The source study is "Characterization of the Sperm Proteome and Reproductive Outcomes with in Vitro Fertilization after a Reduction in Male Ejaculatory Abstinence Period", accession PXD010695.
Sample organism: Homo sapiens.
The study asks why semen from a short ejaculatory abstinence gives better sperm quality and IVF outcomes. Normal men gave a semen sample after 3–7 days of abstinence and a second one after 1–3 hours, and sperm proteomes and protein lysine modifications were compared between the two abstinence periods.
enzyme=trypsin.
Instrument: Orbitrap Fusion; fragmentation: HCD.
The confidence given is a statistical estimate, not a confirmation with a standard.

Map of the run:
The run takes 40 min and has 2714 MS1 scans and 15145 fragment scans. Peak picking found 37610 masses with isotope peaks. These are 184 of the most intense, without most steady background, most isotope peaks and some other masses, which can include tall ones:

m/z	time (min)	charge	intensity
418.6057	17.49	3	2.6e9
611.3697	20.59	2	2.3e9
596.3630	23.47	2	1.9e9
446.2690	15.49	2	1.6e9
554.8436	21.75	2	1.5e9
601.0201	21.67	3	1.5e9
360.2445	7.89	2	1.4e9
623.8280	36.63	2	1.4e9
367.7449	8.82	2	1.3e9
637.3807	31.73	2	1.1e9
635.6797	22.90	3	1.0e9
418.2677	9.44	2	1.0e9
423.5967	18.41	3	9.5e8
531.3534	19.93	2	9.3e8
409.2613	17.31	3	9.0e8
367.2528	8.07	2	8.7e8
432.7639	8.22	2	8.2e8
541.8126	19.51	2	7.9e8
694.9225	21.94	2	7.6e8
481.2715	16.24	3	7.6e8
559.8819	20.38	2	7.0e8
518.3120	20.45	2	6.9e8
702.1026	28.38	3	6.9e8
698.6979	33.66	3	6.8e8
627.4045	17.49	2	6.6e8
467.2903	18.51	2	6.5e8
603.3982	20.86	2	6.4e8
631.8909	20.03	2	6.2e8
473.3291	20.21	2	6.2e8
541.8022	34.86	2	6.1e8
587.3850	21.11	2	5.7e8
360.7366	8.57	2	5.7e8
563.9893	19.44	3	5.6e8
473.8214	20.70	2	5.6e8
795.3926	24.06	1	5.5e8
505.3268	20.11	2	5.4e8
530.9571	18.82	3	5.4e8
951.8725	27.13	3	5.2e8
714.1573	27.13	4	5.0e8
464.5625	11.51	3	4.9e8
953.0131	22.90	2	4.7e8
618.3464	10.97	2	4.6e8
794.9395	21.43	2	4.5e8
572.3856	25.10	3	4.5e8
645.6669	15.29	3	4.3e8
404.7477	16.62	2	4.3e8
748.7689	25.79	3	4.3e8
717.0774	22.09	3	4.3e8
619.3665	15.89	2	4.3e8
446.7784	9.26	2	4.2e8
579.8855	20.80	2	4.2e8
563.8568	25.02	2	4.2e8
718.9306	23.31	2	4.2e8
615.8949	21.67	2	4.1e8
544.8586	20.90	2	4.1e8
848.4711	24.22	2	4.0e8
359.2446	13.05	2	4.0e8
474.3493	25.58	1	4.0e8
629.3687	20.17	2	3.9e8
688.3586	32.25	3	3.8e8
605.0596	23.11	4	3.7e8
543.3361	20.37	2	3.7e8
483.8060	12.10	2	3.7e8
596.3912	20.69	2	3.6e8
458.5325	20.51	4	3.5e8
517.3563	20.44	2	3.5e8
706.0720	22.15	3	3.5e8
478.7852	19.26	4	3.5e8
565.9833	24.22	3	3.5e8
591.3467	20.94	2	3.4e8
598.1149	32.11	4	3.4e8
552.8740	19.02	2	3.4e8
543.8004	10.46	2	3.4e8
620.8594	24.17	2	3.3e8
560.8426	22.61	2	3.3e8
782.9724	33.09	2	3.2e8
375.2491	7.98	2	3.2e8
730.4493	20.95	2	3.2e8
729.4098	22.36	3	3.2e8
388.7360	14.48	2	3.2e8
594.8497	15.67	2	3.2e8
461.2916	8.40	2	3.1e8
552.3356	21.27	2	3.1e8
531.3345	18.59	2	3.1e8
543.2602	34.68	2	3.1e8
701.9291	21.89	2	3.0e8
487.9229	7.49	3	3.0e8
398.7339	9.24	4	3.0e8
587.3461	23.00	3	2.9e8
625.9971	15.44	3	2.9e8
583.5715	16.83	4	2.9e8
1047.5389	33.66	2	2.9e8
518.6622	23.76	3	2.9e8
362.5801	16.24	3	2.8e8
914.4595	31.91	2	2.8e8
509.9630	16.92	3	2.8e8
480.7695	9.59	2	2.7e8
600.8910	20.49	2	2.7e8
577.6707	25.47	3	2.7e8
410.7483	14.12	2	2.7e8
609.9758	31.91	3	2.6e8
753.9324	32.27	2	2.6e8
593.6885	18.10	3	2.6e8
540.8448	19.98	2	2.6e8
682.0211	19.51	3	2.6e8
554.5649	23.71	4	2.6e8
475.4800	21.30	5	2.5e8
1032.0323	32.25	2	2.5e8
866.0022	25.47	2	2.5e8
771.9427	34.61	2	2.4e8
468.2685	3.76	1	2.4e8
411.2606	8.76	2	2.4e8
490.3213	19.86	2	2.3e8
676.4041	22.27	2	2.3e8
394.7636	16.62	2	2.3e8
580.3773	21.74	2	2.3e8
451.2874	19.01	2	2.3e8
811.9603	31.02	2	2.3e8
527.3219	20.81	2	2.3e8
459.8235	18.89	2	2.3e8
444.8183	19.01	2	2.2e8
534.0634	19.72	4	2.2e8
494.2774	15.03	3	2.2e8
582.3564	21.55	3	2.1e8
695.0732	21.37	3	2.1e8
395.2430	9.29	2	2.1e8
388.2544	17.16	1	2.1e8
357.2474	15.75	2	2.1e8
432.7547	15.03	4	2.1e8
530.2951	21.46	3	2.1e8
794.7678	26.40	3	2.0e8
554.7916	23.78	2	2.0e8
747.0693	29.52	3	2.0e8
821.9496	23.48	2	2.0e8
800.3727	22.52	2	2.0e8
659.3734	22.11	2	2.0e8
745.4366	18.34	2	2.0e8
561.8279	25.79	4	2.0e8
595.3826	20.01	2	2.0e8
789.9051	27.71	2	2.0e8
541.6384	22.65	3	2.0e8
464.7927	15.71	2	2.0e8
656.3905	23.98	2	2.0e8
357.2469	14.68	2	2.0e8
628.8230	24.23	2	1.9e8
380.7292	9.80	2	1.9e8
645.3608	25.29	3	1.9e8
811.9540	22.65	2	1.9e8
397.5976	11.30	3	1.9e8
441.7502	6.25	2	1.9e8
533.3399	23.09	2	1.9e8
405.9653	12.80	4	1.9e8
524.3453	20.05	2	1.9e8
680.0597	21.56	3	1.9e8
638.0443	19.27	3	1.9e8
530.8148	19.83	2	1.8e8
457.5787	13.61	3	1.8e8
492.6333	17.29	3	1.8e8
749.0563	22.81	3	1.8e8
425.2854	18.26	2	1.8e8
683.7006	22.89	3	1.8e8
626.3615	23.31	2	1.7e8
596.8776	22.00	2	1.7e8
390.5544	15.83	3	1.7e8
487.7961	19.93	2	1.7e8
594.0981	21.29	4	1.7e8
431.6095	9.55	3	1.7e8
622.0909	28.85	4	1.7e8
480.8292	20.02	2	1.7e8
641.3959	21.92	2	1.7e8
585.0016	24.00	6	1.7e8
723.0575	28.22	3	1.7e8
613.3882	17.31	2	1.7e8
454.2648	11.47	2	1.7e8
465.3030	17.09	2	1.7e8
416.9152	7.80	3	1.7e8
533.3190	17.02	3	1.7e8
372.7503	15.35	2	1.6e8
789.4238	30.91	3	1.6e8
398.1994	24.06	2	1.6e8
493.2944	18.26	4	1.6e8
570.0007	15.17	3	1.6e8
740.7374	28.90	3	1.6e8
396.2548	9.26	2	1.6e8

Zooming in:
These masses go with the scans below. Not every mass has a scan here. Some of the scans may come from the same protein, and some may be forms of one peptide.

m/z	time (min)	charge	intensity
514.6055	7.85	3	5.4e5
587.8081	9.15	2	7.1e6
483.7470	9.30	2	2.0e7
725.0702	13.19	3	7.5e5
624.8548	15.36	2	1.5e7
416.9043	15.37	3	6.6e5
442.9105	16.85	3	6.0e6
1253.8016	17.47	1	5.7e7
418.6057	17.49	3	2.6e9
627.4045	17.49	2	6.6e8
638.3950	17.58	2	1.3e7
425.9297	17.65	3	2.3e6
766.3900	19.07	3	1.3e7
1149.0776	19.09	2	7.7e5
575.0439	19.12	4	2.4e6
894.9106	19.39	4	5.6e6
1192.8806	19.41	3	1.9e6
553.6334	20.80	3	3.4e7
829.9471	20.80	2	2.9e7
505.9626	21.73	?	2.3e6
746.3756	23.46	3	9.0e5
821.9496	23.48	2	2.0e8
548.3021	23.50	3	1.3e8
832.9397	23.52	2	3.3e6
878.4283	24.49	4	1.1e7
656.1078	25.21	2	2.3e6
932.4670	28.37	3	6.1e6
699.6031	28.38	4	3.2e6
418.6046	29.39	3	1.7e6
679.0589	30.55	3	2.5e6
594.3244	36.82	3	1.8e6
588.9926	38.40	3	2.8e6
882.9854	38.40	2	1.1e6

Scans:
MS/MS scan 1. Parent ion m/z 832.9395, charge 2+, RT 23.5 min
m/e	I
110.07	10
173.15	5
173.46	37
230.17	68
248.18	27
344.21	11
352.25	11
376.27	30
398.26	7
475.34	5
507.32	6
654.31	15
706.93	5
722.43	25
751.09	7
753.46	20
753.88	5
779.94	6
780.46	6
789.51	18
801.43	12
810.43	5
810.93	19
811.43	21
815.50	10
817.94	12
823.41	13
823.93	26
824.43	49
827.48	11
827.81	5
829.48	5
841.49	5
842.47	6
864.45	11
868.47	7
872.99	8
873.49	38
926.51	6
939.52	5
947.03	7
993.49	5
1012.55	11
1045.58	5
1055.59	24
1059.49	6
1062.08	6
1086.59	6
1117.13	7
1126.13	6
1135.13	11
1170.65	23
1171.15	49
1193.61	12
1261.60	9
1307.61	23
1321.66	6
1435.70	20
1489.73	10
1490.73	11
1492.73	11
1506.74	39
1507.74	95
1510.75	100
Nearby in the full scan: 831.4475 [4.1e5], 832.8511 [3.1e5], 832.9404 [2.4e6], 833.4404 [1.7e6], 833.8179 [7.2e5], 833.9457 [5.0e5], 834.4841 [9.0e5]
Peak assignments:
m/z 230.17: intact tag
m/z 344.21: b1+
m/z 376.27: y1+
m/z 507.32: y2+
m/z 823.41: b5+
m/z 823.93: p-H2O++
m/z 824.43: p-NH3++
m/z 842.47: y5+
m/z 993.49: y6+
m/z 1193.61: y8+
m/z 1321.66: y9+
Interpretation: (+229.16)-NQSLEFSTMK(+229.16) plus a sodium ion in place of a proton (+21.982 Da), site not determined (possible)
Source protein: A-kinase anchor protein 4 (AKAP4, Q5JQC9), if the peptide is right

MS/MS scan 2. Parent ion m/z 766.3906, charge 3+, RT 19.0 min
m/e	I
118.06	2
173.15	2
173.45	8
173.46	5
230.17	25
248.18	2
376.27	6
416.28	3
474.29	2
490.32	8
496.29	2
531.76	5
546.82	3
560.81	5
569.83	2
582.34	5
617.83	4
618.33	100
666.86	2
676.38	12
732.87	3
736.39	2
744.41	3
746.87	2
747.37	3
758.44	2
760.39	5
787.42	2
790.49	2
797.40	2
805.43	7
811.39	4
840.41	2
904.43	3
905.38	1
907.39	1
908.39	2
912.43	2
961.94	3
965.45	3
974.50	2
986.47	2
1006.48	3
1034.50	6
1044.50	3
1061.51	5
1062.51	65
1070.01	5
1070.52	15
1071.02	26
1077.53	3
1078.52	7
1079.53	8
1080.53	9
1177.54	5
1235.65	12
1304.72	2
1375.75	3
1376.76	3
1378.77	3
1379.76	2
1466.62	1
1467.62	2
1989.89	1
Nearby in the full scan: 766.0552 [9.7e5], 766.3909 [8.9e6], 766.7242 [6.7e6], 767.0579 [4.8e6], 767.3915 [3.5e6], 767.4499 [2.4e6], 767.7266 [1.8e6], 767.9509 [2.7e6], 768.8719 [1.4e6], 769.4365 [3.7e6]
Peak assignments:
m/z 230.17: intact tag
m/z 376.27: y1+
m/z 416.28: b3++
m/z 474.29: b2+
m/z 490.32: y2+
m/z 496.29: b4++
m/z 531.76: y7++
m/z 560.81: b5++
m/z 618.33: b6++
m/z 666.86: b7++
m/z 676.38: y4+
m/z 746.87: b8++
m/z 747.37: b8++ M+1
m/z 760.39: p-H2O+++
m/z 787.42: y5-H2O+
m/z 805.43: y5+
m/z 811.39: b9++
m/z 904.43: b11++
m/z 912.43: y11++
m/z 965.45: y6+
m/z 1044.50: y7-H2O+
m/z 1062.51: y7+
m/z 1177.54: y8+
m/z 1235.65: b6+
m/z 1466.62: y10+
m/z 1467.62: y10+ M+1
Interpretation: (+229.16)-PFK(+229.16)C(+57.02)EDPC(+57.02)EGENK(+229.16) (confident)
Source protein: A-kinase anchor protein 4 (AKAP4, Q5JQC9)

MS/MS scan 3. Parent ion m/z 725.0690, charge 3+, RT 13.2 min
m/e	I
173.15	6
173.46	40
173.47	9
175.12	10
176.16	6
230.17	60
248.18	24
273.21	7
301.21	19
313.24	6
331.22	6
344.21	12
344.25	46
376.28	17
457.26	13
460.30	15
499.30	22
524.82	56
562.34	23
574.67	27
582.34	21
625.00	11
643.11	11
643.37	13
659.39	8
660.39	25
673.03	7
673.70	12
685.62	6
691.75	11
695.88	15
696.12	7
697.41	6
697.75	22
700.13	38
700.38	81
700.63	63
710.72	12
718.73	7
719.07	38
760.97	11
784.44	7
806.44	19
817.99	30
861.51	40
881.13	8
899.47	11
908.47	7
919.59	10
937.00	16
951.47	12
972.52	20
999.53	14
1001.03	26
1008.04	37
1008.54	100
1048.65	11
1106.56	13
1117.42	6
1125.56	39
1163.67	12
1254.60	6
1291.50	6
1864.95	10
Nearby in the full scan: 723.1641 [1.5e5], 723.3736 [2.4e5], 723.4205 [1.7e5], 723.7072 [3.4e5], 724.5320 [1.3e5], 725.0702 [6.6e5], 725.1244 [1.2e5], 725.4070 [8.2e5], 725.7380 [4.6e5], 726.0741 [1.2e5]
Peak assignments:
m/z 230.17: intact tag
m/z 273.21: a1+
m/z 301.21: b1+
m/z 376.28: y1+
m/z 460.30: y4++
m/z 524.82: y5++
m/z 562.34: y3+
m/z 574.67: y9+++
m/z 582.34: y6++
m/z 625.00: y10+++
m/z 719.07: p-H2O+++
m/z 760.97: y7++
m/z 806.44: b8++
m/z 817.99: y8++
m/z 861.51: y9++
m/z 899.47: b10++
m/z 919.59: y4+
m/z 937.00: y10++
m/z 1048.65: y5+
m/z 1125.56: b6+
m/z 1163.67: y6+
m/z 1254.60: b7+
Interpretation: (+229.16)-AC(+47.98)SNK(+229.16)DEK(+229.16)GEK(+229.16) (probable)
Source protein: A-kinase anchor protein 4 (AKAP4, Q5JQC9)

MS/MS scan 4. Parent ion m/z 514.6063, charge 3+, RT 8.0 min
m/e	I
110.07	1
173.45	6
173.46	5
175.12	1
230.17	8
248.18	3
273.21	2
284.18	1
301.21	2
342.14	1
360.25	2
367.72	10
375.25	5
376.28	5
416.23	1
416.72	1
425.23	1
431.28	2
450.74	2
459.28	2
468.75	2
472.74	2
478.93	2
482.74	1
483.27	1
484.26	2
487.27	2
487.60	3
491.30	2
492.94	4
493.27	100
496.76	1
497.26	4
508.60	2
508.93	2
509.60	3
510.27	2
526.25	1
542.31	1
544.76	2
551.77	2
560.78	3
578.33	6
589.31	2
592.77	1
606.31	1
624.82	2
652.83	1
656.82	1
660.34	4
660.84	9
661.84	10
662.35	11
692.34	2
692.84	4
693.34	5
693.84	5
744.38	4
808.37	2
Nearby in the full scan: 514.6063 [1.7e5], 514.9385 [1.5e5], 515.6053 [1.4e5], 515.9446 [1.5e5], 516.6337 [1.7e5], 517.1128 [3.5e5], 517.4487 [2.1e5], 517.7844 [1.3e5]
Peak assignments:
m/z 230.17: intact tag
m/z 273.21: a1+
m/z 301.21: b1+
m/z 367.72: y4++
m/z 376.28: y1+
m/z 416.23: y5-H2O++
m/z 416.72: y5-NH3++
m/z 425.23: y5++
m/z 431.28: a3+
m/z 459.28: b3+
m/z 468.75: y6++
m/z 482.74: b7++
m/z 491.30: y2+
m/z 493.27: p-CH4SO+++
m/z 508.60: p-H2O+++
m/z 508.93: p-NH3+++
m/z 526.25: b8++
m/z 542.31: b4-CH4SO+
m/z 578.33: y3+
m/z 606.31: b4+
m/z 693.34: b5+
m/z 744.38: b6-CH4SO+
m/z 808.37: b6+
Interpretation: (+229.16)-AASM(+15.99)SN(+0.98)RSDK(+229.16) (confident)
Source protein: A-kinase anchor protein 4 (AKAP4, Q5JQC9)

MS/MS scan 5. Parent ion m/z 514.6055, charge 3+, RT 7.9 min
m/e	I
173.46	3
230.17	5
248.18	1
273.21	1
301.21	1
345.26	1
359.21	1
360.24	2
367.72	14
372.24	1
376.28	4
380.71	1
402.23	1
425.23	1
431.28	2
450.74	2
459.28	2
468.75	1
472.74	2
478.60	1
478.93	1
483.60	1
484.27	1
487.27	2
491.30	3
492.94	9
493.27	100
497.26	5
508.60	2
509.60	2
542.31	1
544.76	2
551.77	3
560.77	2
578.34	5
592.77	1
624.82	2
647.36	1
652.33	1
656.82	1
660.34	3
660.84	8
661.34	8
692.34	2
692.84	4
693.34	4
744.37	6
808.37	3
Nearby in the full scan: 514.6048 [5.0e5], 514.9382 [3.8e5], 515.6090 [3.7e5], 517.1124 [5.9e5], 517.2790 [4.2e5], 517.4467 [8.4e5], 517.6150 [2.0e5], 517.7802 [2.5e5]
Same precursor as scan 4 and at about the same time. The peaks in common include scan 4's b5+, b6+, y1+, y2+, y3+, y4++, y5++ and y6++.
Peak assignments:
m/z 230.17: intact tag
m/z 273.21: a1+
m/z 301.21: b1+
m/z 359.21: y4-NH3++
m/z 367.72: y4++
m/z 372.24: b2+
m/z 376.28: y1+
m/z 425.23: y5++
m/z 431.28: a3+
m/z 459.28: b3+
m/z 468.75: y6++
m/z 491.30: y2+
m/z 493.27: p-CH4SO+++
m/z 508.60: p-H2O+++
m/z 542.31: b4-CH4SO+
m/z 578.34: y3+
m/z 693.34: b5+
m/z 744.37: b6-CH4SO+
m/z 808.37: b6+
Interpretation: (+229.16)-AASM(+15.99)SN(+0.98)RSDK(+229.16) (confident)
Source protein: A-kinase anchor protein 4 (AKAP4, Q5JQC9)

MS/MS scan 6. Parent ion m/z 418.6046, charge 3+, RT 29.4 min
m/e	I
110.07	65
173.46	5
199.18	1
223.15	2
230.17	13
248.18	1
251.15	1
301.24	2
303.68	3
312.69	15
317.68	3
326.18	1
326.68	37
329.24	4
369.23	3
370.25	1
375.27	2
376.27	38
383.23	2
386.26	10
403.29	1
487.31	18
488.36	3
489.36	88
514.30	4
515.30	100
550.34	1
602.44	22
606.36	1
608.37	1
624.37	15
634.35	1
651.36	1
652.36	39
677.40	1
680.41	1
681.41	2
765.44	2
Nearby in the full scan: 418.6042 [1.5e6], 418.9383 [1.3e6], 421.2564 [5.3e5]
Peak assignments:
m/z 110.07: imm H
m/z 223.15: internal HI-CO
m/z 230.17: intact tag
m/z 251.15: internal HI
m/z 301.24: a1+
m/z 317.68: b4-H2O++
m/z 326.68: b4++
m/z 329.24: b1+
m/z 370.25: y4++
m/z 376.27: y1+
m/z 383.23: b5++
m/z 386.26: b2+
m/z 487.31: a3+
m/z 489.36: y2+
m/z 515.30: b3+
m/z 602.44: y3+
m/z 624.37: a4+
m/z 634.35: b4-H2O+
m/z 652.36: b4+
m/z 765.44: b5+
Interpretation: (+229.16)-VGEHILK(+229.16) (confident)
Source protein: A-kinase anchor protein 4 (AKAP4, Q5JQC9)

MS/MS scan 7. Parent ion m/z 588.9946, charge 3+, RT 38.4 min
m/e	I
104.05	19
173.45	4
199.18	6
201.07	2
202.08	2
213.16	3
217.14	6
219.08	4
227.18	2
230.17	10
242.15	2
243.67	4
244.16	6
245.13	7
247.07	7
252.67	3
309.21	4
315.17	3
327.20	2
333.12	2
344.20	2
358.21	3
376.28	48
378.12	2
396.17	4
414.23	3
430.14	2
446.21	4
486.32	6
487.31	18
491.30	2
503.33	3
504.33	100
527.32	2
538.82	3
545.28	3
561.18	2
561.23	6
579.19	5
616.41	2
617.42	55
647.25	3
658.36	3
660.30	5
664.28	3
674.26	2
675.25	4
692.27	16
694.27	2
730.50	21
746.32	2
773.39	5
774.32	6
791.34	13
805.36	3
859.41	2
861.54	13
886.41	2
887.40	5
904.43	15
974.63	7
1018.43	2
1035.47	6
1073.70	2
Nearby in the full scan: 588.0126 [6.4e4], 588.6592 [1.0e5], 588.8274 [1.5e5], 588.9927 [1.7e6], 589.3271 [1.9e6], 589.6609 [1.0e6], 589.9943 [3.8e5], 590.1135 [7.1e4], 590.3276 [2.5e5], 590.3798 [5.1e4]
Peak assignments:
m/z 104.05: imm M
m/z 199.18: internal LI-CO
m/z 202.08: internal SN
m/z 213.16: internal IV
m/z 217.14: internal LM-CO
m/z 219.08: a2+
m/z 227.18: internal LI
m/z 230.17: intact tag
m/z 242.15: internal IQ
m/z 244.16: y2-NH3++
m/z 245.13: internal LM
m/z 247.07: b2+
m/z 252.67: y2++
m/z 309.21: y3++
m/z 315.17: internal SNI
m/z 327.20: internal NIV
m/z 333.12: internal MSN
m/z 344.20: internal VLM
m/z 358.21: internal LML
m/z 376.28: y1+
m/z 378.12: b3+
m/z 414.23: internal SNIV
m/z 446.21: internal MSNI
m/z 486.32: y2-H2O+
m/z 487.31: y2-NH3+
m/z 504.33: y2+
m/z 561.18: b5-H2O+
m/z 579.19: b5+
m/z 617.42: y3+
m/z 664.28: a6+
m/z 674.26: b6-H2O+
m/z 675.25: b6-NH3+
m/z 692.27: b6+
m/z 730.50: y4+
m/z 774.32: b7-NH3+
m/z 791.34: b7+
m/z 861.54: y5+
m/z 886.41: b8-H2O+
m/z 887.40: b8-NH3+
m/z 904.43: b8+
m/z 974.63: y6+
m/z 1035.47: b9+
m/z 1073.70: y7+
Interpretation: MDMSNIVLMLIQK(+229.16) (confident)
Source protein: A-kinase anchor protein 4 (AKAP4, Q5JQC9)

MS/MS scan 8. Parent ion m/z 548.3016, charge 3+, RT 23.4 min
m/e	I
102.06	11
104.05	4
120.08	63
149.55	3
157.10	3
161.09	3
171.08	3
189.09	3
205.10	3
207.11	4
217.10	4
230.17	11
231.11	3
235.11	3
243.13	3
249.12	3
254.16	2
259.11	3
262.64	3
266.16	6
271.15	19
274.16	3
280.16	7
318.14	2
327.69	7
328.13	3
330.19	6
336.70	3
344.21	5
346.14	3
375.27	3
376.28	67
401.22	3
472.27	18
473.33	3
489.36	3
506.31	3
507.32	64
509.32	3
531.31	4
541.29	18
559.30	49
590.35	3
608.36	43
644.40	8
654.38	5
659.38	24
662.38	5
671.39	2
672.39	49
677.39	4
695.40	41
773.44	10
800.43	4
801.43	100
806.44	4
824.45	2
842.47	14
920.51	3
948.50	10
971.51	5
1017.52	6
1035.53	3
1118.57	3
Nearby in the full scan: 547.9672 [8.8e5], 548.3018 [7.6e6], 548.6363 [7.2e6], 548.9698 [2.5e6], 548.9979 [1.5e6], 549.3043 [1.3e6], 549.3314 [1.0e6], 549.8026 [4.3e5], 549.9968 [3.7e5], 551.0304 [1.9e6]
Peak assignments:
m/z 102.06: imm E
m/z 104.05: imm M
m/z 120.08: imm F
m/z 161.09: internal ST-CO
m/z 171.08: internal ST-H2O
m/z 189.09: internal ST
m/z 207.11: internal FS-CO
m/z 217.10: internal FS-H2O
m/z 230.17: intact tag
m/z 235.11: internal FS
m/z 243.13: internal LE
m/z 254.16: y2++
m/z 344.21: b1+
m/z 376.28: y1+
m/z 472.27: b2+
m/z 507.32: y2+
m/z 531.31: a3+
m/z 541.29: b3-H2O+
m/z 559.30: b3+
m/z 590.35: y3-H2O+
m/z 608.36: y3+
m/z 644.40: a4+
m/z 654.38: b4-H2O+
m/z 672.39: b4+
m/z 677.39: y4-H2O+
m/z 695.40: y4+
m/z 773.44: a5+
m/z 801.43: b5+
m/z 824.45: y5-H2O+
m/z 842.47: y5+
m/z 920.51: a6+
m/z 948.50: b6+
m/z 971.51: y6+
m/z 1017.52: b7-H2O+
m/z 1035.53: b7+
m/z 1118.57: b8-H2O+
Interpretation: (+229.16)-NQSLEFSTMK(+229.16) (confident)
Source protein: A-kinase anchor protein 4 (AKAP4, Q5JQC9)

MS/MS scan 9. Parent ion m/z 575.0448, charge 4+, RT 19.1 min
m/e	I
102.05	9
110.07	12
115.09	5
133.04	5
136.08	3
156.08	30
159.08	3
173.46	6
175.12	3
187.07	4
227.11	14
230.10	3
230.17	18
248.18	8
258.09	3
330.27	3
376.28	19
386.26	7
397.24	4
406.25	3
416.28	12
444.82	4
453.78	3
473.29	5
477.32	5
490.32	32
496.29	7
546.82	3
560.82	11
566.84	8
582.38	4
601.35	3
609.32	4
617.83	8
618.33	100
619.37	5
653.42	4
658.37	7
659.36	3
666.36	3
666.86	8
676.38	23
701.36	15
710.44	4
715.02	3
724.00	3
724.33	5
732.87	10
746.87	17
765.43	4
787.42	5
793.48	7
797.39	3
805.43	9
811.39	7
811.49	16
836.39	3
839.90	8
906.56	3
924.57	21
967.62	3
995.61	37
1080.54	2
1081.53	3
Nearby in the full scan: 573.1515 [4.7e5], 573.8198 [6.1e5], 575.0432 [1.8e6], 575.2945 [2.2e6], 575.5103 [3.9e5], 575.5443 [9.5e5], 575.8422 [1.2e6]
The same neutral mass as scan 2, at another charge and at about the same time. The peaks in common include that scan's b6++, b7++, b8++, b9++, y1+, y2+, y4+ and y5+.
Peak assignments:
m/z 102.05: imm E
m/z 133.04: imm C(cam)
m/z 159.08: internal EG-CO
m/z 187.07: internal EG
m/z 230.10: internal PC(+57.02)-CO
m/z 230.17: intact tag
m/z 258.09: internal PC(+57.02)
m/z 376.28: y1+
m/z 416.28: b3++
m/z 473.29: y2-NH3+
m/z 490.32: y2+
m/z 496.29: b4++
m/z 560.82: b5++
m/z 601.35: y3-H2O+
m/z 609.32: b6-H2O++
m/z 618.33: b6++
m/z 619.37: y3+
m/z 658.37: y4-H2O+
m/z 666.86: b7++
m/z 676.38: y4+
m/z 746.87: b8++
m/z 787.42: y5-H2O+
m/z 805.43: y5+
m/z 811.39: b9++
m/z 839.90: b10++
Interpretation: (+229.16)-PFK(+229.16)C(+57.02)EDPC(+57.02)EGENK(+229.16) (confident)
Source protein: A-kinase anchor protein 4 (AKAP4, Q5JQC9)

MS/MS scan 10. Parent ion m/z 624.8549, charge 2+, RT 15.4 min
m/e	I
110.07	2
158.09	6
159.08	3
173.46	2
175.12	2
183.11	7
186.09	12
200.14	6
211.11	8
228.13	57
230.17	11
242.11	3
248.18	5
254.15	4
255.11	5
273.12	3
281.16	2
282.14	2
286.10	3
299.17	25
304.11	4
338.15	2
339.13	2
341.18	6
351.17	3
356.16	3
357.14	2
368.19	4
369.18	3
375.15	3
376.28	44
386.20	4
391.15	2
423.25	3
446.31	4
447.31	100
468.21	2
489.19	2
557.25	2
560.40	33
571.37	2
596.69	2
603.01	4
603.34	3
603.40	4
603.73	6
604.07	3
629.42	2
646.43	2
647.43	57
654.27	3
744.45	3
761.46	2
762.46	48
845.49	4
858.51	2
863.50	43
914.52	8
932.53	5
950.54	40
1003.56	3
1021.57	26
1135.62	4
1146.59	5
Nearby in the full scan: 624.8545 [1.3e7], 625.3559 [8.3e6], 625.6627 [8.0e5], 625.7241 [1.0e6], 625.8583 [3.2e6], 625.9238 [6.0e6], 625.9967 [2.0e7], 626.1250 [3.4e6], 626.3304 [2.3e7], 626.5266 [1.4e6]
Peak assignments:
m/z 158.09: internal NA-CO
m/z 159.08: internal AS
m/z 186.09: internal NA
m/z 200.14: a2+
m/z 211.11: b2-NH3+
m/z 228.13: b2+
m/z 230.17: intact tag
m/z 255.11: internal NAS-H2O
m/z 273.12: internal NAS
m/z 281.16: b3-H2O+
m/z 282.14: b3-NH3+
m/z 286.10: internal STD-H2O
m/z 299.17: b3+
m/z 304.11: internal STD
m/z 368.19: b4-H2O+
m/z 369.18: b4-NH3+
m/z 375.15: internal ASTD
m/z 376.28: y1+
m/z 386.20: b4+
m/z 391.15: internal STDS
m/z 423.25: y6-H2O++
m/z 447.31: y2+
m/z 560.40: y3+
m/z 629.42: y4-H2O+
m/z 647.43: y4+
m/z 744.45: y5-H2O+
m/z 762.46: y5+
m/z 845.49: y6-H2O+
m/z 863.50: y6+
m/z 932.53: y7-H2O+
m/z 950.54: y7+
m/z 1003.56: y8-H2O+
m/z 1021.57: y8+
m/z 1135.62: y9+
Interpretation: INASTDSLAK(+229.16) (confident)
Source protein: A-kinase anchor protein 4 (AKAP4, Q5JQC9)

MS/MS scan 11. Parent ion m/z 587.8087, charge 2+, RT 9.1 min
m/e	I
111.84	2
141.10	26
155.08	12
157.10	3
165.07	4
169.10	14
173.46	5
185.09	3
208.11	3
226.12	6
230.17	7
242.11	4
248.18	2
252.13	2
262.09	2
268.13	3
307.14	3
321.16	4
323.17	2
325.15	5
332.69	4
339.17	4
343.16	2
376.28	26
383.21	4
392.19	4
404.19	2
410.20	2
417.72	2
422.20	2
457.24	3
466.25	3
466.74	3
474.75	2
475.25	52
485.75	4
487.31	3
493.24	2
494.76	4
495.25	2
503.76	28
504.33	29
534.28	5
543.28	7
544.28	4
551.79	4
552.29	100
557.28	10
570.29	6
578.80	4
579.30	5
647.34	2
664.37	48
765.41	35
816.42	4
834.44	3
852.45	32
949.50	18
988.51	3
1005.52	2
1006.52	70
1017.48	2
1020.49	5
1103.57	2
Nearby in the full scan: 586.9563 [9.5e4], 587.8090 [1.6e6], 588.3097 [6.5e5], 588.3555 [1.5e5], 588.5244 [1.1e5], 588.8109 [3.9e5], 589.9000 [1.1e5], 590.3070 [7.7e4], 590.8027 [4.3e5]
Peak assignments:
m/z 141.10: a2+
m/z 155.08: internal PG
m/z 157.10: internal PS-CO
m/z 169.10: b2+
m/z 185.09: internal PS
m/z 208.11: b3-H2O+
m/z 226.12: b3+
m/z 230.17: intact tag
m/z 242.11: internal GPS
m/z 252.13: internal PGP
m/z 262.09: internal TC(+57.02)
m/z 323.17: b4+
m/z 339.17: internal PGPS
m/z 343.16: internal GPST
m/z 376.28: y1+
m/z 383.21: y4++
m/z 392.19: b5-H2O+
m/z 410.20: b5+
m/z 417.72: y5-H2O++
m/z 466.25: y6-H2O++
m/z 466.74: y6-NH3++
m/z 475.25: y6++
m/z 487.31: y2-NH3+
m/z 493.24: b6-H2O+
m/z 494.76: y7-H2O++
m/z 495.25: y7-NH3++
m/z 503.76: y7++
m/z 504.33: y2+
m/z 543.28: y8-H2O++
m/z 552.29: y8++
m/z 578.80: p-H2O++
m/z 579.30: p-NH3++
m/z 647.34: y3-NH3+
m/z 664.37: y3+
m/z 765.41: y4+
m/z 834.44: y5-H2O+
m/z 852.45: y5+
m/z 949.50: y6+
m/z 988.51: y7-H2O+
m/z 1006.52: y7+
m/z 1103.57: y8+
Interpretation: APGPSTC(+57.02)QK(+229.16) (confident)
Source protein: A-kinase anchor protein 4 (AKAP4, Q5JQC9)

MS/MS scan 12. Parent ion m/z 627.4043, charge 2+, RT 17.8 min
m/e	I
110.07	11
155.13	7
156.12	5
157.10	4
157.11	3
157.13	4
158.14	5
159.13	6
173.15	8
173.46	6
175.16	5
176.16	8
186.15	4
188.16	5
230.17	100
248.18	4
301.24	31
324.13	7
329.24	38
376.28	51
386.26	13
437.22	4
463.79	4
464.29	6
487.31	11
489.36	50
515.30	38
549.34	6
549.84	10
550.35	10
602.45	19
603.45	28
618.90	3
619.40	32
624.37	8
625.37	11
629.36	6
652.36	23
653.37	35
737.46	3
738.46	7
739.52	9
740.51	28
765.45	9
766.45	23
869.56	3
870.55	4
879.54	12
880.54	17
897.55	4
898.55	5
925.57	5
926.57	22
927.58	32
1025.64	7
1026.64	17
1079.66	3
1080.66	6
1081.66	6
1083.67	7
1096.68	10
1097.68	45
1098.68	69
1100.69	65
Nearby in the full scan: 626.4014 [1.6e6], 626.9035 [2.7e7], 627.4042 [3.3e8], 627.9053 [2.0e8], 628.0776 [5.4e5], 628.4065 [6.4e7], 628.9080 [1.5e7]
Same neutral mass as scan 6, at another charge, but 12 min earlier. The peaks in common include scan 6's b1+, b2+, b3+, b4+, b5+, y1+, y2+ and y3+.
Peak assignments:
m/z 110.07: imm H
m/z 230.17: intact tag
m/z 301.24: a1+
m/z 324.13: internal GEH
m/z 329.24: b1+
m/z 376.28: y1+
m/z 386.26: b2+
m/z 437.22: internal GEHI
m/z 487.31: a3+
m/z 489.36: y2+
m/z 515.30: b3+
m/z 602.45: y3+
m/z 624.37: a4+
m/z 652.36: b4+
m/z 737.46: a5+
m/z 765.45: b5+
m/z 925.57: y6+
Interpretation: (+229.16)-VGEHILK(+229.16) (confident)
Source protein: A-kinase anchor protein 4 (AKAP4, Q5JQC9)

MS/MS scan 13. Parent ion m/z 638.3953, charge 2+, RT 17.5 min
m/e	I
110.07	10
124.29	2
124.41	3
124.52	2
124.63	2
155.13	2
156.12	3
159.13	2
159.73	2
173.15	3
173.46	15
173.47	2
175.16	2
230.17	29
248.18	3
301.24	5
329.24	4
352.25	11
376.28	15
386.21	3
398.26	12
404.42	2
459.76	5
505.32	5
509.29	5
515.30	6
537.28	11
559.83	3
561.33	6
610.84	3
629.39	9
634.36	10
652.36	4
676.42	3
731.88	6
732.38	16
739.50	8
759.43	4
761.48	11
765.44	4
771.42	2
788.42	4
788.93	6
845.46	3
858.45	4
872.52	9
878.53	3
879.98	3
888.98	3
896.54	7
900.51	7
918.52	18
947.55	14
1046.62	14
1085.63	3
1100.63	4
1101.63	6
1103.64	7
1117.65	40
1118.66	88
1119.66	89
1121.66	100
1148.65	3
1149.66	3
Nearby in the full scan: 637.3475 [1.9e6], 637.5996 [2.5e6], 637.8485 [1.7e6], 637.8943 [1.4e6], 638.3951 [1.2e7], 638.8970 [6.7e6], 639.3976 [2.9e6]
Peak assignments: no assignments
Interpretation: no reliable match

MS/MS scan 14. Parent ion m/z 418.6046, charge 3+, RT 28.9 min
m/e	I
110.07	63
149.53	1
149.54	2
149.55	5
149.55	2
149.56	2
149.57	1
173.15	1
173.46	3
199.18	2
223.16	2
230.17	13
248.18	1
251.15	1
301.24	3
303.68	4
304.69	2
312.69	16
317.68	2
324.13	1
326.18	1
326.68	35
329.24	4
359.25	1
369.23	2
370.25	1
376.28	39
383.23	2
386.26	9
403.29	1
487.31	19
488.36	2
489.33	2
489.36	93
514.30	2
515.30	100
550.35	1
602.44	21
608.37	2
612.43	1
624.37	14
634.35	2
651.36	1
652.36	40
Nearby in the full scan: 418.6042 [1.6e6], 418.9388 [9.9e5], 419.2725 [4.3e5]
The same precursor as scan 6. Recurring here: that scan's b3+, b4+, b4++, b5++, y1+, y2+, y3+ and y4++.
Peak assignments:
m/z 110.07: imm H
m/z 223.16: internal HI-CO
m/z 230.17: intact tag
m/z 251.15: internal HI
m/z 301.24: a1+
m/z 317.68: b4-H2O++
m/z 324.13: internal GEH
m/z 326.68: b4++
m/z 329.24: b1+
m/z 359.25: y1-NH3+
m/z 370.25: y4++
m/z 376.28: y1+
m/z 383.23: b5++
m/z 386.26: b2+
m/z 487.31: a3+
m/z 489.36: y2+
m/z 515.30: b3+
m/z 602.44: y3+
m/z 624.37: a4+
m/z 634.35: b4-H2O+
m/z 652.36: b4+
Interpretation: (+229.16)-VGEHILK(+229.16) (confident)
Source protein: A-kinase anchor protein 4 (AKAP4, Q5JQC9)

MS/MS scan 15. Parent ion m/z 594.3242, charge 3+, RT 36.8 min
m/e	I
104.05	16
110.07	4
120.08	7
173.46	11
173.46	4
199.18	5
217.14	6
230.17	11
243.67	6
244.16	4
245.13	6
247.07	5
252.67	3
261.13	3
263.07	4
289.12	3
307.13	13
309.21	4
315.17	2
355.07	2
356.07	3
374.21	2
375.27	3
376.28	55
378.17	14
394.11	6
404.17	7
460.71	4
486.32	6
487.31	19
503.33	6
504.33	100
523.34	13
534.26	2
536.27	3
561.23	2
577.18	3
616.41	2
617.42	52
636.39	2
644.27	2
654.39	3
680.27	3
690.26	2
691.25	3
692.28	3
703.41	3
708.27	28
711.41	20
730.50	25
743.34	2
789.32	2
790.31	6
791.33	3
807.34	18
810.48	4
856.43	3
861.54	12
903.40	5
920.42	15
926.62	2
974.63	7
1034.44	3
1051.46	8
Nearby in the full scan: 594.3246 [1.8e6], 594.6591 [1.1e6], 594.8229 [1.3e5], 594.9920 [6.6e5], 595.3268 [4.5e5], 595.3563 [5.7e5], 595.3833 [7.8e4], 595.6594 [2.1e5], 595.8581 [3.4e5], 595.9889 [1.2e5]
Compared with scan 7, the neutral mass is about 15.99 Da heavier. Shared peaks include scan 7's y1+, y2+, y2++, y3+, y3++, y4+, y5+ and y6+. Shifted by that mass: that scan's b3+ to 394.11, b6+ to 708.27, b7+ to 807.34, b8+ to 920.42, b9+ to 1051.46.
Peak assignments:
m/z 104.05: imm M
m/z 217.14: internal LM-CO
m/z 230.17: intact tag
m/z 244.16: y2-NH3++
m/z 245.13: internal LM
m/z 247.07: b2+
m/z 252.67: y2++
m/z 263.07: internal DM(+15.99)
m/z 309.21: y3++
m/z 315.17: internal SNI
m/z 376.28: y1+
m/z 394.11: b3+
m/z 486.32: y2-H2O+
m/z 487.31: y2-NH3+
m/z 504.33: y2+
m/z 577.18: b5-H2O+
m/z 617.42: y3+
m/z 644.27: b6-CH4SO+
m/z 680.27: a6+
m/z 690.26: b6-H2O+
m/z 691.25: b6-NH3+
m/z 708.27: b6+
m/z 730.50: y4+
m/z 743.34: b7-CH4SO+
m/z 789.32: b7-H2O+
m/z 790.31: b7-NH3+
m/z 807.34: b7+
m/z 856.43: b8-CH4SO+
m/z 861.54: y5+
m/z 903.40: b8-NH3+
m/z 920.42: b8+
m/z 974.63: y6+
m/z 1034.44: b9-NH3+
m/z 1051.46: b9+
Interpretation: MDM(+15.99)SNIVLMLIQK(+229.16) (possible) / M(+15.99)DMSNIVLMLIQK(+229.16) (unlikely)
The site of the modification is ambiguous.
Source protein: A-kinase anchor protein 4 (AKAP4, Q5JQC9)

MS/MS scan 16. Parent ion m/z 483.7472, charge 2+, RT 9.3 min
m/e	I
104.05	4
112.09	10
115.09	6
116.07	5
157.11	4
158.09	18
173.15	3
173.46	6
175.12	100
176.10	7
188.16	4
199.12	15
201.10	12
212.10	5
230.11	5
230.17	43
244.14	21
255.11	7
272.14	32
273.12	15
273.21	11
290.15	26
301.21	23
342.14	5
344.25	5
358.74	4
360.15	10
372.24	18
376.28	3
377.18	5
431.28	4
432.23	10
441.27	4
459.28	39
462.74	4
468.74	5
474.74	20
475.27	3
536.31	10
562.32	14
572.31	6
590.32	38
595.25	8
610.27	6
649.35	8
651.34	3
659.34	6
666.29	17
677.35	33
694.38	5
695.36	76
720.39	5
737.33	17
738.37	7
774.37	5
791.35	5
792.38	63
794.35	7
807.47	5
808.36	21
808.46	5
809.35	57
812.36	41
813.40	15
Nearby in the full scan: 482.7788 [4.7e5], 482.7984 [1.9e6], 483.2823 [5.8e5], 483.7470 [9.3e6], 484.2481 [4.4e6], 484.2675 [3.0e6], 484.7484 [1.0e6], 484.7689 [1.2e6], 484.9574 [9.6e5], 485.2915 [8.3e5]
Relative to scan 5, this peptide measures about 575.31 Da lighter. The peaks in common include scan 5's b1+, b2+ and b3+.
Peak assignments:
m/z 104.05: imm M
m/z 112.09: imm R-NH3
m/z 157.11: y1-H2O+
m/z 158.09: y1-NH3+
m/z 175.12: y1+
m/z 230.17: intact tag
m/z 272.14: y2-H2O+
m/z 273.12: y2-NH3+
m/z 273.21: a1+
m/z 290.15: y2+
m/z 301.21: b1+
m/z 344.25: a2+
m/z 360.15: y3-NH3+
m/z 372.24: b2+
m/z 377.18: y3+
m/z 431.28: a3+
m/z 441.27: b3-H2O+
m/z 459.28: b3+
m/z 474.74: p-H2O++
m/z 562.32: a4+
m/z 572.31: b4-H2O+
m/z 590.32: b4+
m/z 595.25: y5+
m/z 649.35: a5+
m/z 659.34: b5-H2O+
m/z 666.29: y6+
m/z 677.35: b5+
m/z 774.37: b6-H2O+
m/z 792.38: b6+
Interpretation: (+229.16)-AASMSN(+0.98)R (confident)
Source protein: A-kinase anchor protein 4 (AKAP4, Q5JQC9)

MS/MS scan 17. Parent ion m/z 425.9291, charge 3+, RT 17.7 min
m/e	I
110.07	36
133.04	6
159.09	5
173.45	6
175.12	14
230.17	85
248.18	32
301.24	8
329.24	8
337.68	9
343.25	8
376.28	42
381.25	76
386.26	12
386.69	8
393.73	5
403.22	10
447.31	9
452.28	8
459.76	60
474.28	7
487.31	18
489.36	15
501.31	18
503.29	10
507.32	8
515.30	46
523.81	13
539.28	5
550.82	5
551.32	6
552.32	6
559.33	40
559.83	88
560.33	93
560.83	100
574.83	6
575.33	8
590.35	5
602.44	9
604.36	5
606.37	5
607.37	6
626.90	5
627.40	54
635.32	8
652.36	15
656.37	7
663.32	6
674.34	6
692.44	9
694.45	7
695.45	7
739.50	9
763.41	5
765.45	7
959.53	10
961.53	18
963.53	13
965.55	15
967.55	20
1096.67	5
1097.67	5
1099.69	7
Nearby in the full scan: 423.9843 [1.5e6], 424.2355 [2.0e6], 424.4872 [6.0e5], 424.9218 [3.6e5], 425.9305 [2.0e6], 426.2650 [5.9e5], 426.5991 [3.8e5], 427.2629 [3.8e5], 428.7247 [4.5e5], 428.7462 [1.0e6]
Peak assignments:
m/z 110.07: imm H
m/z 230.17: intact tag
m/z 301.24: a1+
m/z 329.24: b1+
m/z 337.68: b4++
m/z 376.28: y1+
m/z 386.26: b2+
m/z 474.28: y6++
m/z 489.36: y2+
m/z 602.44: y3+
m/z 674.34: b4+
m/z 739.50: y4+
Interpretation: (+229.16)-VGEHILK(+229.16), carrying a sodium ion in place of a proton (+21.982 Da) at an undetermined site (possible)
Source protein: A-kinase anchor protein 4 (AKAP4, Q5JQC9), if the peptide is right

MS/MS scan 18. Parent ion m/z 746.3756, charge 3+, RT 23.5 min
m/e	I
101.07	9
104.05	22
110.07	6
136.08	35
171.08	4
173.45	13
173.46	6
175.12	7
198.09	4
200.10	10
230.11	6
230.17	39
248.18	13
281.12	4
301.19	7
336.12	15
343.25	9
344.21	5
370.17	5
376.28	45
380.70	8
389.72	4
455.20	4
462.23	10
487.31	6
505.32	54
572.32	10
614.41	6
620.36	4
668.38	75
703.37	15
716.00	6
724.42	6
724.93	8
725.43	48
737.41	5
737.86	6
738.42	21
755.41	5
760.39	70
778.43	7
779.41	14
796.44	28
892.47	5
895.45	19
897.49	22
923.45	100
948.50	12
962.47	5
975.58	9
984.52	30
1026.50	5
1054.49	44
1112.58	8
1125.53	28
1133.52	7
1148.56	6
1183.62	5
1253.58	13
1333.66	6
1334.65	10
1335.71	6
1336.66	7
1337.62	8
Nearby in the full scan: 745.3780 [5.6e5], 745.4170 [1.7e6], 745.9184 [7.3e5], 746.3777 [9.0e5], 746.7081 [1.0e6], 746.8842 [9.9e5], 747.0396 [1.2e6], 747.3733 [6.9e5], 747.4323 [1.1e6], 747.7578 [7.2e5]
Peak assignments:
m/z 101.07: imm Q
m/z 104.05: imm M
m/z 136.08: imm Y
m/z 200.10: internal AQ
m/z 230.11: internal TQ
m/z 230.17: intact tag
m/z 376.28: y1+
m/z 389.72: y4-H2O++
m/z 487.31: y2-H2O+
m/z 505.32: y2+
m/z 572.32: b4+
m/z 668.38: y3+
m/z 703.37: b5+
m/z 760.39: b6+
m/z 778.43: y4-H2O+
m/z 779.41: y4-NH3+
m/z 796.44: y4+
m/z 895.45: a7+
m/z 897.49: y5+
m/z 923.45: b7+
m/z 984.52: y6+
m/z 1026.50: a8+
m/z 1054.49: b8+
m/z 1112.58: y7+
m/z 1125.53: b9+
m/z 1183.62: y8+
m/z 1253.58: b10+
Interpretation: (+229.16)-PGSTMGYMAQSTQYEK(+229.16) (confident)
Source protein: A-kinase anchor protein 4 (AKAP4, Q5JQC9)

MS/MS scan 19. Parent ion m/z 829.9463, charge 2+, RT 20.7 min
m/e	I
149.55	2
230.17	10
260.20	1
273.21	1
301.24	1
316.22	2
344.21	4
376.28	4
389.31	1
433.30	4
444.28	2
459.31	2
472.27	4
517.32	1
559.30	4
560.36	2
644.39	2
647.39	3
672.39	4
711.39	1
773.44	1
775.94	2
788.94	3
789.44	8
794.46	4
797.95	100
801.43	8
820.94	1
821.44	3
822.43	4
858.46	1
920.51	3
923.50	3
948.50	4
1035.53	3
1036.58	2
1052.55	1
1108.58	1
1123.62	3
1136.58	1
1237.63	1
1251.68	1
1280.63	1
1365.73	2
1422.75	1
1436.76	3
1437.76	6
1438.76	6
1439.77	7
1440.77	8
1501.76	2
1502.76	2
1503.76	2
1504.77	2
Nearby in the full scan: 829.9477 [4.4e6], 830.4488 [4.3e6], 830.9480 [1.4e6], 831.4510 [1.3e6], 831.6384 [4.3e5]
Relative to scan 8, the neutral mass is about 16.00 Da heavier. Shared peaks include that scan's b1+, b2+, b3+, b4+, b5+, b6+, b7+ and y1+. Shifted by that mass: scan 8's y4+ to 711.39, y5+ to 858.46.
Peak assignments:
m/z 230.17: intact tag
m/z 316.22: a1+
m/z 344.21: b1+
m/z 376.28: y1+
m/z 444.28: a2+
m/z 459.31: y2-CH4SO+
m/z 472.27: b2+
m/z 559.30: b3+
m/z 560.36: y3-CH4SO+
m/z 644.39: a4+
m/z 647.39: y4-CH4SO+
m/z 672.39: b4+
m/z 711.39: y4+
m/z 773.44: a5+
m/z 794.46: y5-CH4SO+
m/z 797.95: p-CH4SO++
m/z 801.43: b5+
m/z 820.94: p-H2O++
m/z 821.44: p-NH3++
m/z 858.46: y5+
m/z 920.51: a6+
m/z 923.50: y6-CH4SO+
m/z 948.50: b6+
m/z 1035.53: b7+
m/z 1036.58: y7-CH4SO+
m/z 1108.58: a8+
m/z 1123.62: y8-CH4SO+
m/z 1136.58: b8+
m/z 1251.68: y9-CH4SO+
Interpretation: (+229.16)-NQSLEFSTM(+15.99)K(+229.16) (confident)
Source protein: A-kinase anchor protein 4 (AKAP4, Q5JQC9)

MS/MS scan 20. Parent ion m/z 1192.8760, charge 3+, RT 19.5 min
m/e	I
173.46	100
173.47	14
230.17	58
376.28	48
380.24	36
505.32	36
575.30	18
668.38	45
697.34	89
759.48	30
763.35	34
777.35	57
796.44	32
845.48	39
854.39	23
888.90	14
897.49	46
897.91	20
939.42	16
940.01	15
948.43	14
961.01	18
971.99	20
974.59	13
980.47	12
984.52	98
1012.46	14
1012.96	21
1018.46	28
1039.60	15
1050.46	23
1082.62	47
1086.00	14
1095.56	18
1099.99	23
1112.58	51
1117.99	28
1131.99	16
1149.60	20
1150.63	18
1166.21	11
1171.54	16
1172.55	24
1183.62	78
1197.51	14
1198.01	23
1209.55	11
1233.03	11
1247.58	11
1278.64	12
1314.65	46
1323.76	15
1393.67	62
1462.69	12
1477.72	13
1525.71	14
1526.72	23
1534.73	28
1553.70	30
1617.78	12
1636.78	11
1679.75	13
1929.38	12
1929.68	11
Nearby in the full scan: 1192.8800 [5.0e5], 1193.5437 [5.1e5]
Against scan 18, this peptide measures about 1339.50 Da heavier. The peaks in common include that scan's y1+, y2+, y3+, y4+, y5+, y6+, y7+ and y8+.
Peak assignments:
m/z 230.17: intact tag
m/z 376.28: y1+
m/z 380.24: b3++
m/z 505.32: y2+
m/z 575.30: b6++
m/z 668.38: y3+
m/z 697.34: b8++
m/z 759.48: b3+
m/z 777.35: b9++
m/z 796.44: y4+
m/z 854.39: b11++
m/z 888.90: b12-H2O++
m/z 897.49: y5+
m/z 897.91: b12++
m/z 939.42: b13-H2O++
m/z 948.43: b13++
m/z 980.47: y16-CH4SO++
m/z 984.52: y6+
m/z 1012.46: y16++
m/z 1012.96: y16++ M+1
m/z 1050.46: b15++
m/z 1095.56: y7-NH3+
m/z 1112.58: y7+
m/z 1131.99: b16++
m/z 1149.60: b6+
m/z 1171.54: p-CH4SO+++
m/z 1183.62: y8+
m/z 1197.51: b17++
m/z 1198.01: b17++ M+1
m/z 1233.03: b18++
m/z 1278.64: b7+
m/z 1314.65: y9+
m/z 1393.67: b8+
m/z 1477.72: y10+
m/z 1525.71: a9+
m/z 1526.72: a9+ M+1
m/z 1553.70: b9+
m/z 1617.78: y12-CH4SO+
Interpretation: (+229.16)-GK(+229.16)DTC(+57.02)EEDC(+57.02)PGSTM(+15.99)GYMAQSTQYEK(+229.16) (confident)
Source protein: A-kinase anchor protein 4 (AKAP4, Q5JQC9)

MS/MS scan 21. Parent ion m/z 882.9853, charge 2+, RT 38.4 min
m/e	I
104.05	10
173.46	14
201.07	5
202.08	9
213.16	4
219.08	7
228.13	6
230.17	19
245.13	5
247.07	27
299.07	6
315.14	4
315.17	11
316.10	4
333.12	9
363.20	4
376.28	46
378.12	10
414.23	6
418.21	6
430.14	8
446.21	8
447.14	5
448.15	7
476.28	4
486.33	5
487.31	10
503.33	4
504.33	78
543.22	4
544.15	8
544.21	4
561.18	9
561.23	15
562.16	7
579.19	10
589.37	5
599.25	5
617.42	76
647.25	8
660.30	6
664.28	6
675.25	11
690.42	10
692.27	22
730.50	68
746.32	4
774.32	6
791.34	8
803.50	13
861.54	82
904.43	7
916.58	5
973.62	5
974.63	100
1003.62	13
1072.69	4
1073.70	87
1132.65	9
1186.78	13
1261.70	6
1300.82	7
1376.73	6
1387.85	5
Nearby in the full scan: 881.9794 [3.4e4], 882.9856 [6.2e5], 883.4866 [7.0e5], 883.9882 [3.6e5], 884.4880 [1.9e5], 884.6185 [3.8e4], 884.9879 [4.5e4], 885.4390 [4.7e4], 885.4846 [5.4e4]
The same neutral mass as scan 7, in a different charge state and at about the same time. Shared peaks include that scan's b8+, y1+, y2+, y3+, y4+, y5+, y6+ and y7+.
Peak assignments:
m/z 104.05: imm M
m/z 202.08: internal SN
m/z 213.16: internal IV
m/z 219.08: a2+
m/z 228.13: internal NI
m/z 230.17: intact tag
m/z 245.13: internal LM
m/z 247.07: b2+
m/z 315.17: internal SNI
m/z 333.12: internal MSN
m/z 376.28: y1+
m/z 378.12: b3+
m/z 414.23: internal SNIV
m/z 446.21: internal MSNI
m/z 447.14: b4-H2O+
m/z 448.15: internal DMSN
m/z 486.33: y2-H2O+
m/z 487.31: y2-NH3+
m/z 504.33: y2+
m/z 561.18: b5-H2O+
m/z 562.16: b5-NH3+
m/z 579.19: b5+
m/z 617.42: y3+
m/z 664.28: a6+
m/z 675.25: b6-NH3+
m/z 692.27: b6+
m/z 730.50: y4+
m/z 774.32: b7-NH3+
m/z 791.34: b7+
m/z 861.54: y5+
m/z 904.43: b8+
m/z 974.63: y6+
m/z 1073.70: y7+
m/z 1186.78: y8+
m/z 1300.82: y9+
m/z 1387.85: y10+
Interpretation: MDMSNIVLMLIQK(+229.16) (confident)
Source protein: A-kinase anchor protein 4 (AKAP4, Q5JQC9)

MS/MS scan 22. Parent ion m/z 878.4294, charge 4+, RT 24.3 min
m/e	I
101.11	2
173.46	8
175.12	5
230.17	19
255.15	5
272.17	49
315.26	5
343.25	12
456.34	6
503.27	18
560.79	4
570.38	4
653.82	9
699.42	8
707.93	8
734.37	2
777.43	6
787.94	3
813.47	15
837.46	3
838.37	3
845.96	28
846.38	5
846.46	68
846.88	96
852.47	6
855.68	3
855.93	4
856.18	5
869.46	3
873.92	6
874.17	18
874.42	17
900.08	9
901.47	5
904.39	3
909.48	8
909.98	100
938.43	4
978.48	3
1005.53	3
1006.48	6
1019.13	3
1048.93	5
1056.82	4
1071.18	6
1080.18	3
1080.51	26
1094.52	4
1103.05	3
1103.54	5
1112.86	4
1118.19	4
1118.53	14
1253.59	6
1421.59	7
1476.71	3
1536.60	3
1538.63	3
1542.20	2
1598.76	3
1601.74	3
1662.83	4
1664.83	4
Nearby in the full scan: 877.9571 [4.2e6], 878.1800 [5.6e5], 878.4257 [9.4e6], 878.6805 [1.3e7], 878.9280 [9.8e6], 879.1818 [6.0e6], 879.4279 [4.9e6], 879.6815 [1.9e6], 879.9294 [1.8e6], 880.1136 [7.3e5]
Peak assignments:
m/z 175.12: y1+
m/z 230.17: intact tag
m/z 255.15: y2-NH3+
m/z 272.17: y2+
m/z 315.26: a1+
m/z 343.25: b1+
m/z 456.34: b2+
m/z 503.27: y6++
m/z 560.79: y7++
m/z 570.38: b3+
m/z 653.82: y9++
m/z 699.42: b4+
m/z 707.93: b8++
m/z 734.37: internal K(+229.16)C(+57.02)SE
m/z 787.94: b9++
m/z 813.47: b5+
m/z 838.37: y12-NH3++
m/z 846.88: y12++
m/z 852.47: b10++
m/z 874.17: p-NH3++++
m/z 874.42: p-NH3++++ M+1
m/z 900.08: y18+++
m/z 901.47: b11-NH3++
m/z 904.39: y13++
m/z 909.98: b11++
m/z 1005.53: y6+
m/z 1006.48: internal PFK(+229.16)C(+57.02)ED
m/z 1019.13: y21+++
m/z 1048.93: y15++
m/z 1056.82: y22+++
m/z 1080.51: b21+++
m/z 1094.52: b14-NH3++
m/z 1103.05: b14++
m/z 1103.54: y7-NH3+
m/z 1112.86: b22+++
m/z 1253.59: b17++
Interpretation: (+229.16)-LLNENPFK(+229.16)C(+57.02)EDPC(+57.02)EGEN(+0.98)K(+229.16)C(+57.02)SEPR (confident)
Source protein: A-kinase anchor protein 4 (AKAP4, Q5JQC9)

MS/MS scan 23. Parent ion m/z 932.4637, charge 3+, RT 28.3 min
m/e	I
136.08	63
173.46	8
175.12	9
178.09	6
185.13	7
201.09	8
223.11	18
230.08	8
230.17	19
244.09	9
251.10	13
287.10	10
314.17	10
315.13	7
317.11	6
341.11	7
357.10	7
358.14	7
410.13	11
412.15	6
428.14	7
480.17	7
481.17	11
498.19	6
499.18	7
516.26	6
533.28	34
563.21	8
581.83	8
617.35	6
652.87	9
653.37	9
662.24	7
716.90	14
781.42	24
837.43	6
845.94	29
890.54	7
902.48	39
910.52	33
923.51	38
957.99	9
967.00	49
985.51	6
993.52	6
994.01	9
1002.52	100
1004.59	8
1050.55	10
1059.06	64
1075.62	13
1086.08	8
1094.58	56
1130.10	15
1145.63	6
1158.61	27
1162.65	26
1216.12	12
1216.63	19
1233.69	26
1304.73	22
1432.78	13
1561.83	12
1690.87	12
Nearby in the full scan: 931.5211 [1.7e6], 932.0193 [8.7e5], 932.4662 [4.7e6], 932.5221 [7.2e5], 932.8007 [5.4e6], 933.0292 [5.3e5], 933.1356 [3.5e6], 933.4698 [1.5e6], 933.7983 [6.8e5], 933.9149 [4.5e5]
Peak assignments:
m/z 136.08: imm Y
m/z 175.12: y1+
m/z 185.13: internal AL
m/z 201.09: internal AE
m/z 223.11: a2+
m/z 230.08: internal ND
m/z 230.17: intact tag
m/z 244.09: internal DGA
m/z 251.10: b2+
m/z 287.10: internal NDG
m/z 314.17: internal LAE
m/z 315.13: internal DGAA
m/z 317.11: internal SND
m/z 358.14: internal NDGA
m/z 480.17: b4+
m/z 516.26: y4-NH3+
m/z 533.28: y4+
m/z 581.83: y8++
m/z 617.35: y9++
m/z 652.87: y10++
m/z 653.37: y10++ M+1
m/z 662.24: b7-NH3+
m/z 716.90: y11++
m/z 781.42: y12++
m/z 837.43: y13-NH3++
m/z 845.94: y13++
m/z 890.54: y5+
m/z 902.48: y14++
m/z 957.99: y15-H2O++
m/z 967.00: y15++
m/z 993.52: y16-H2O++
m/z 994.01: y16-NH3++
m/z 1002.52: y16++
m/z 1004.59: y6+
m/z 1050.55: y17-NH3++
m/z 1059.06: y17++
m/z 1075.62: y7+
m/z 1086.08: y18-NH3++
m/z 1094.58: y18++
m/z 1130.10: y19++
m/z 1145.63: y8-NH3+
m/z 1158.61: y20++
m/z 1162.65: y8+
m/z 1216.12: y21++
m/z 1216.63: y21++ M+1
m/z 1233.69: y9+
m/z 1304.73: y10+
m/z 1432.78: y11+
m/z 1561.83: y12+
m/z 1690.87: y13+
Interpretation: YSNDGAALAELEEQAASANK(+229.16)PNFR (confident)
Source protein: A-kinase anchor protein 4 (AKAP4, Q5JQC9)

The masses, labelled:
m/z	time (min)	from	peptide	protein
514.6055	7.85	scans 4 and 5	(+229.16)-AASM(+15.99)SN(+0.98)RSDK(+229.16)	AKAP4
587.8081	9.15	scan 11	APGPSTC(+57.02)QK(+229.16)	AKAP4
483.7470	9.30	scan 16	(+229.16)-AASMSN(+0.98)R	AKAP4
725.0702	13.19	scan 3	(+229.16)-AC(+47.98)SNK(+229.16)DEK(+229.16)GEK(+229.16)	AKAP4
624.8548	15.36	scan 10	INASTDSLAK(+229.16)	AKAP4
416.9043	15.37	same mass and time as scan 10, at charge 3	INASTDSLAK(+229.16)	AKAP4
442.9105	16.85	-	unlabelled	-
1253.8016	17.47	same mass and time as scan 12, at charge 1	(+229.16)-VGEHILK(+229.16)	AKAP4
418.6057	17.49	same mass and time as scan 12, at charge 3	(+229.16)-VGEHILK(+229.16)	AKAP4
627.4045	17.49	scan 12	(+229.16)-VGEHILK(+229.16)	AKAP4
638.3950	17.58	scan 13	unlabelled	-
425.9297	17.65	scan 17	(+229.16)-VGEHILK(+229.16) with a sodium ion in place of a proton (+21.982 Da); the site is not settled (only a guess)	AKAP4, if the peptide is right
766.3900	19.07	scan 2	(+229.16)-PFK(+229.16)C(+57.02)EDPC(+57.02)EGENK(+229.16)	AKAP4
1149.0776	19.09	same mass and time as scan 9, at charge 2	(+229.16)-PFK(+229.16)C(+57.02)EDPC(+57.02)EGENK(+229.16)	AKAP4
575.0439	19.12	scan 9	(+229.16)-PFK(+229.16)C(+57.02)EDPC(+57.02)EGENK(+229.16)	AKAP4
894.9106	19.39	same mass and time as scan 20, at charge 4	(+229.16)-GK(+229.16)DTC(+57.02)EEDC(+57.02)PGSTM(+15.99)GYMAQSTQYEK(+229.16)	AKAP4
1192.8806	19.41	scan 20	(+229.16)-GK(+229.16)DTC(+57.02)EEDC(+57.02)PGSTM(+15.99)GYMAQSTQYEK(+229.16)	AKAP4
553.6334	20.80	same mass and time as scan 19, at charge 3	(+229.16)-NQSLEFSTM(+15.99)K(+229.16)	AKAP4
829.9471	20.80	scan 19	(+229.16)-NQSLEFSTM(+15.99)K(+229.16)	AKAP4
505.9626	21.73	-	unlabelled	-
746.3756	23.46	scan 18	(+229.16)-PGSTMGYMAQSTQYEK(+229.16)	AKAP4
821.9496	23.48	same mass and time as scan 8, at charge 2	(+229.16)-NQSLEFSTMK(+229.16)	AKAP4
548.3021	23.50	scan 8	(+229.16)-NQSLEFSTMK(+229.16)	AKAP4
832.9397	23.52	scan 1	(+229.16)-NQSLEFSTMK(+229.16) with a sodium ion in place of a proton (+21.982 Da); the site is not settled (only a guess)	AKAP4, if the peptide is right
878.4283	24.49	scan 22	(+229.16)-LLNENPFK(+229.16)C(+57.02)EDPC(+57.02)EGEN(+0.98)K(+229.16)C(+57.02)SEPR	AKAP4
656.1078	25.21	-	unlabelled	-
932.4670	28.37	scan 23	YSNDGAALAELEEQAASANK(+229.16)PNFR	AKAP4
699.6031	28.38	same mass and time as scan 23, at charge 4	YSNDGAALAELEEQAASANK(+229.16)PNFR	AKAP4
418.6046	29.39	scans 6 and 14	(+229.16)-VGEHILK(+229.16)	AKAP4
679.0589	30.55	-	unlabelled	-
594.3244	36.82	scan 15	MDM(+15.99)SNIVLMLIQK(+229.16) (site uncertain)	AKAP4
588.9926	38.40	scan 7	MDMSNIVLMLIQK(+229.16)	AKAP4
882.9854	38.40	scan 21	MDMSNIVLMLIQK(+229.16)	AKAP4

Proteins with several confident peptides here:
- Scans 2, 3, 4, 5, 6, 7, 8, 9, 10, 11, 12, 14, 15, 16, 18, 19, 20, 21, 22 and 23: 13 peptides of A-kinase anchor protein 4 (AKAP4, Q5JQC9). These scans cover residues 462-471, 496-502, 522-542, 562-586, 606-614, 624-659, 663-672 and 714-737 of its 854 residues. Scans 1 and 17 may belong here too.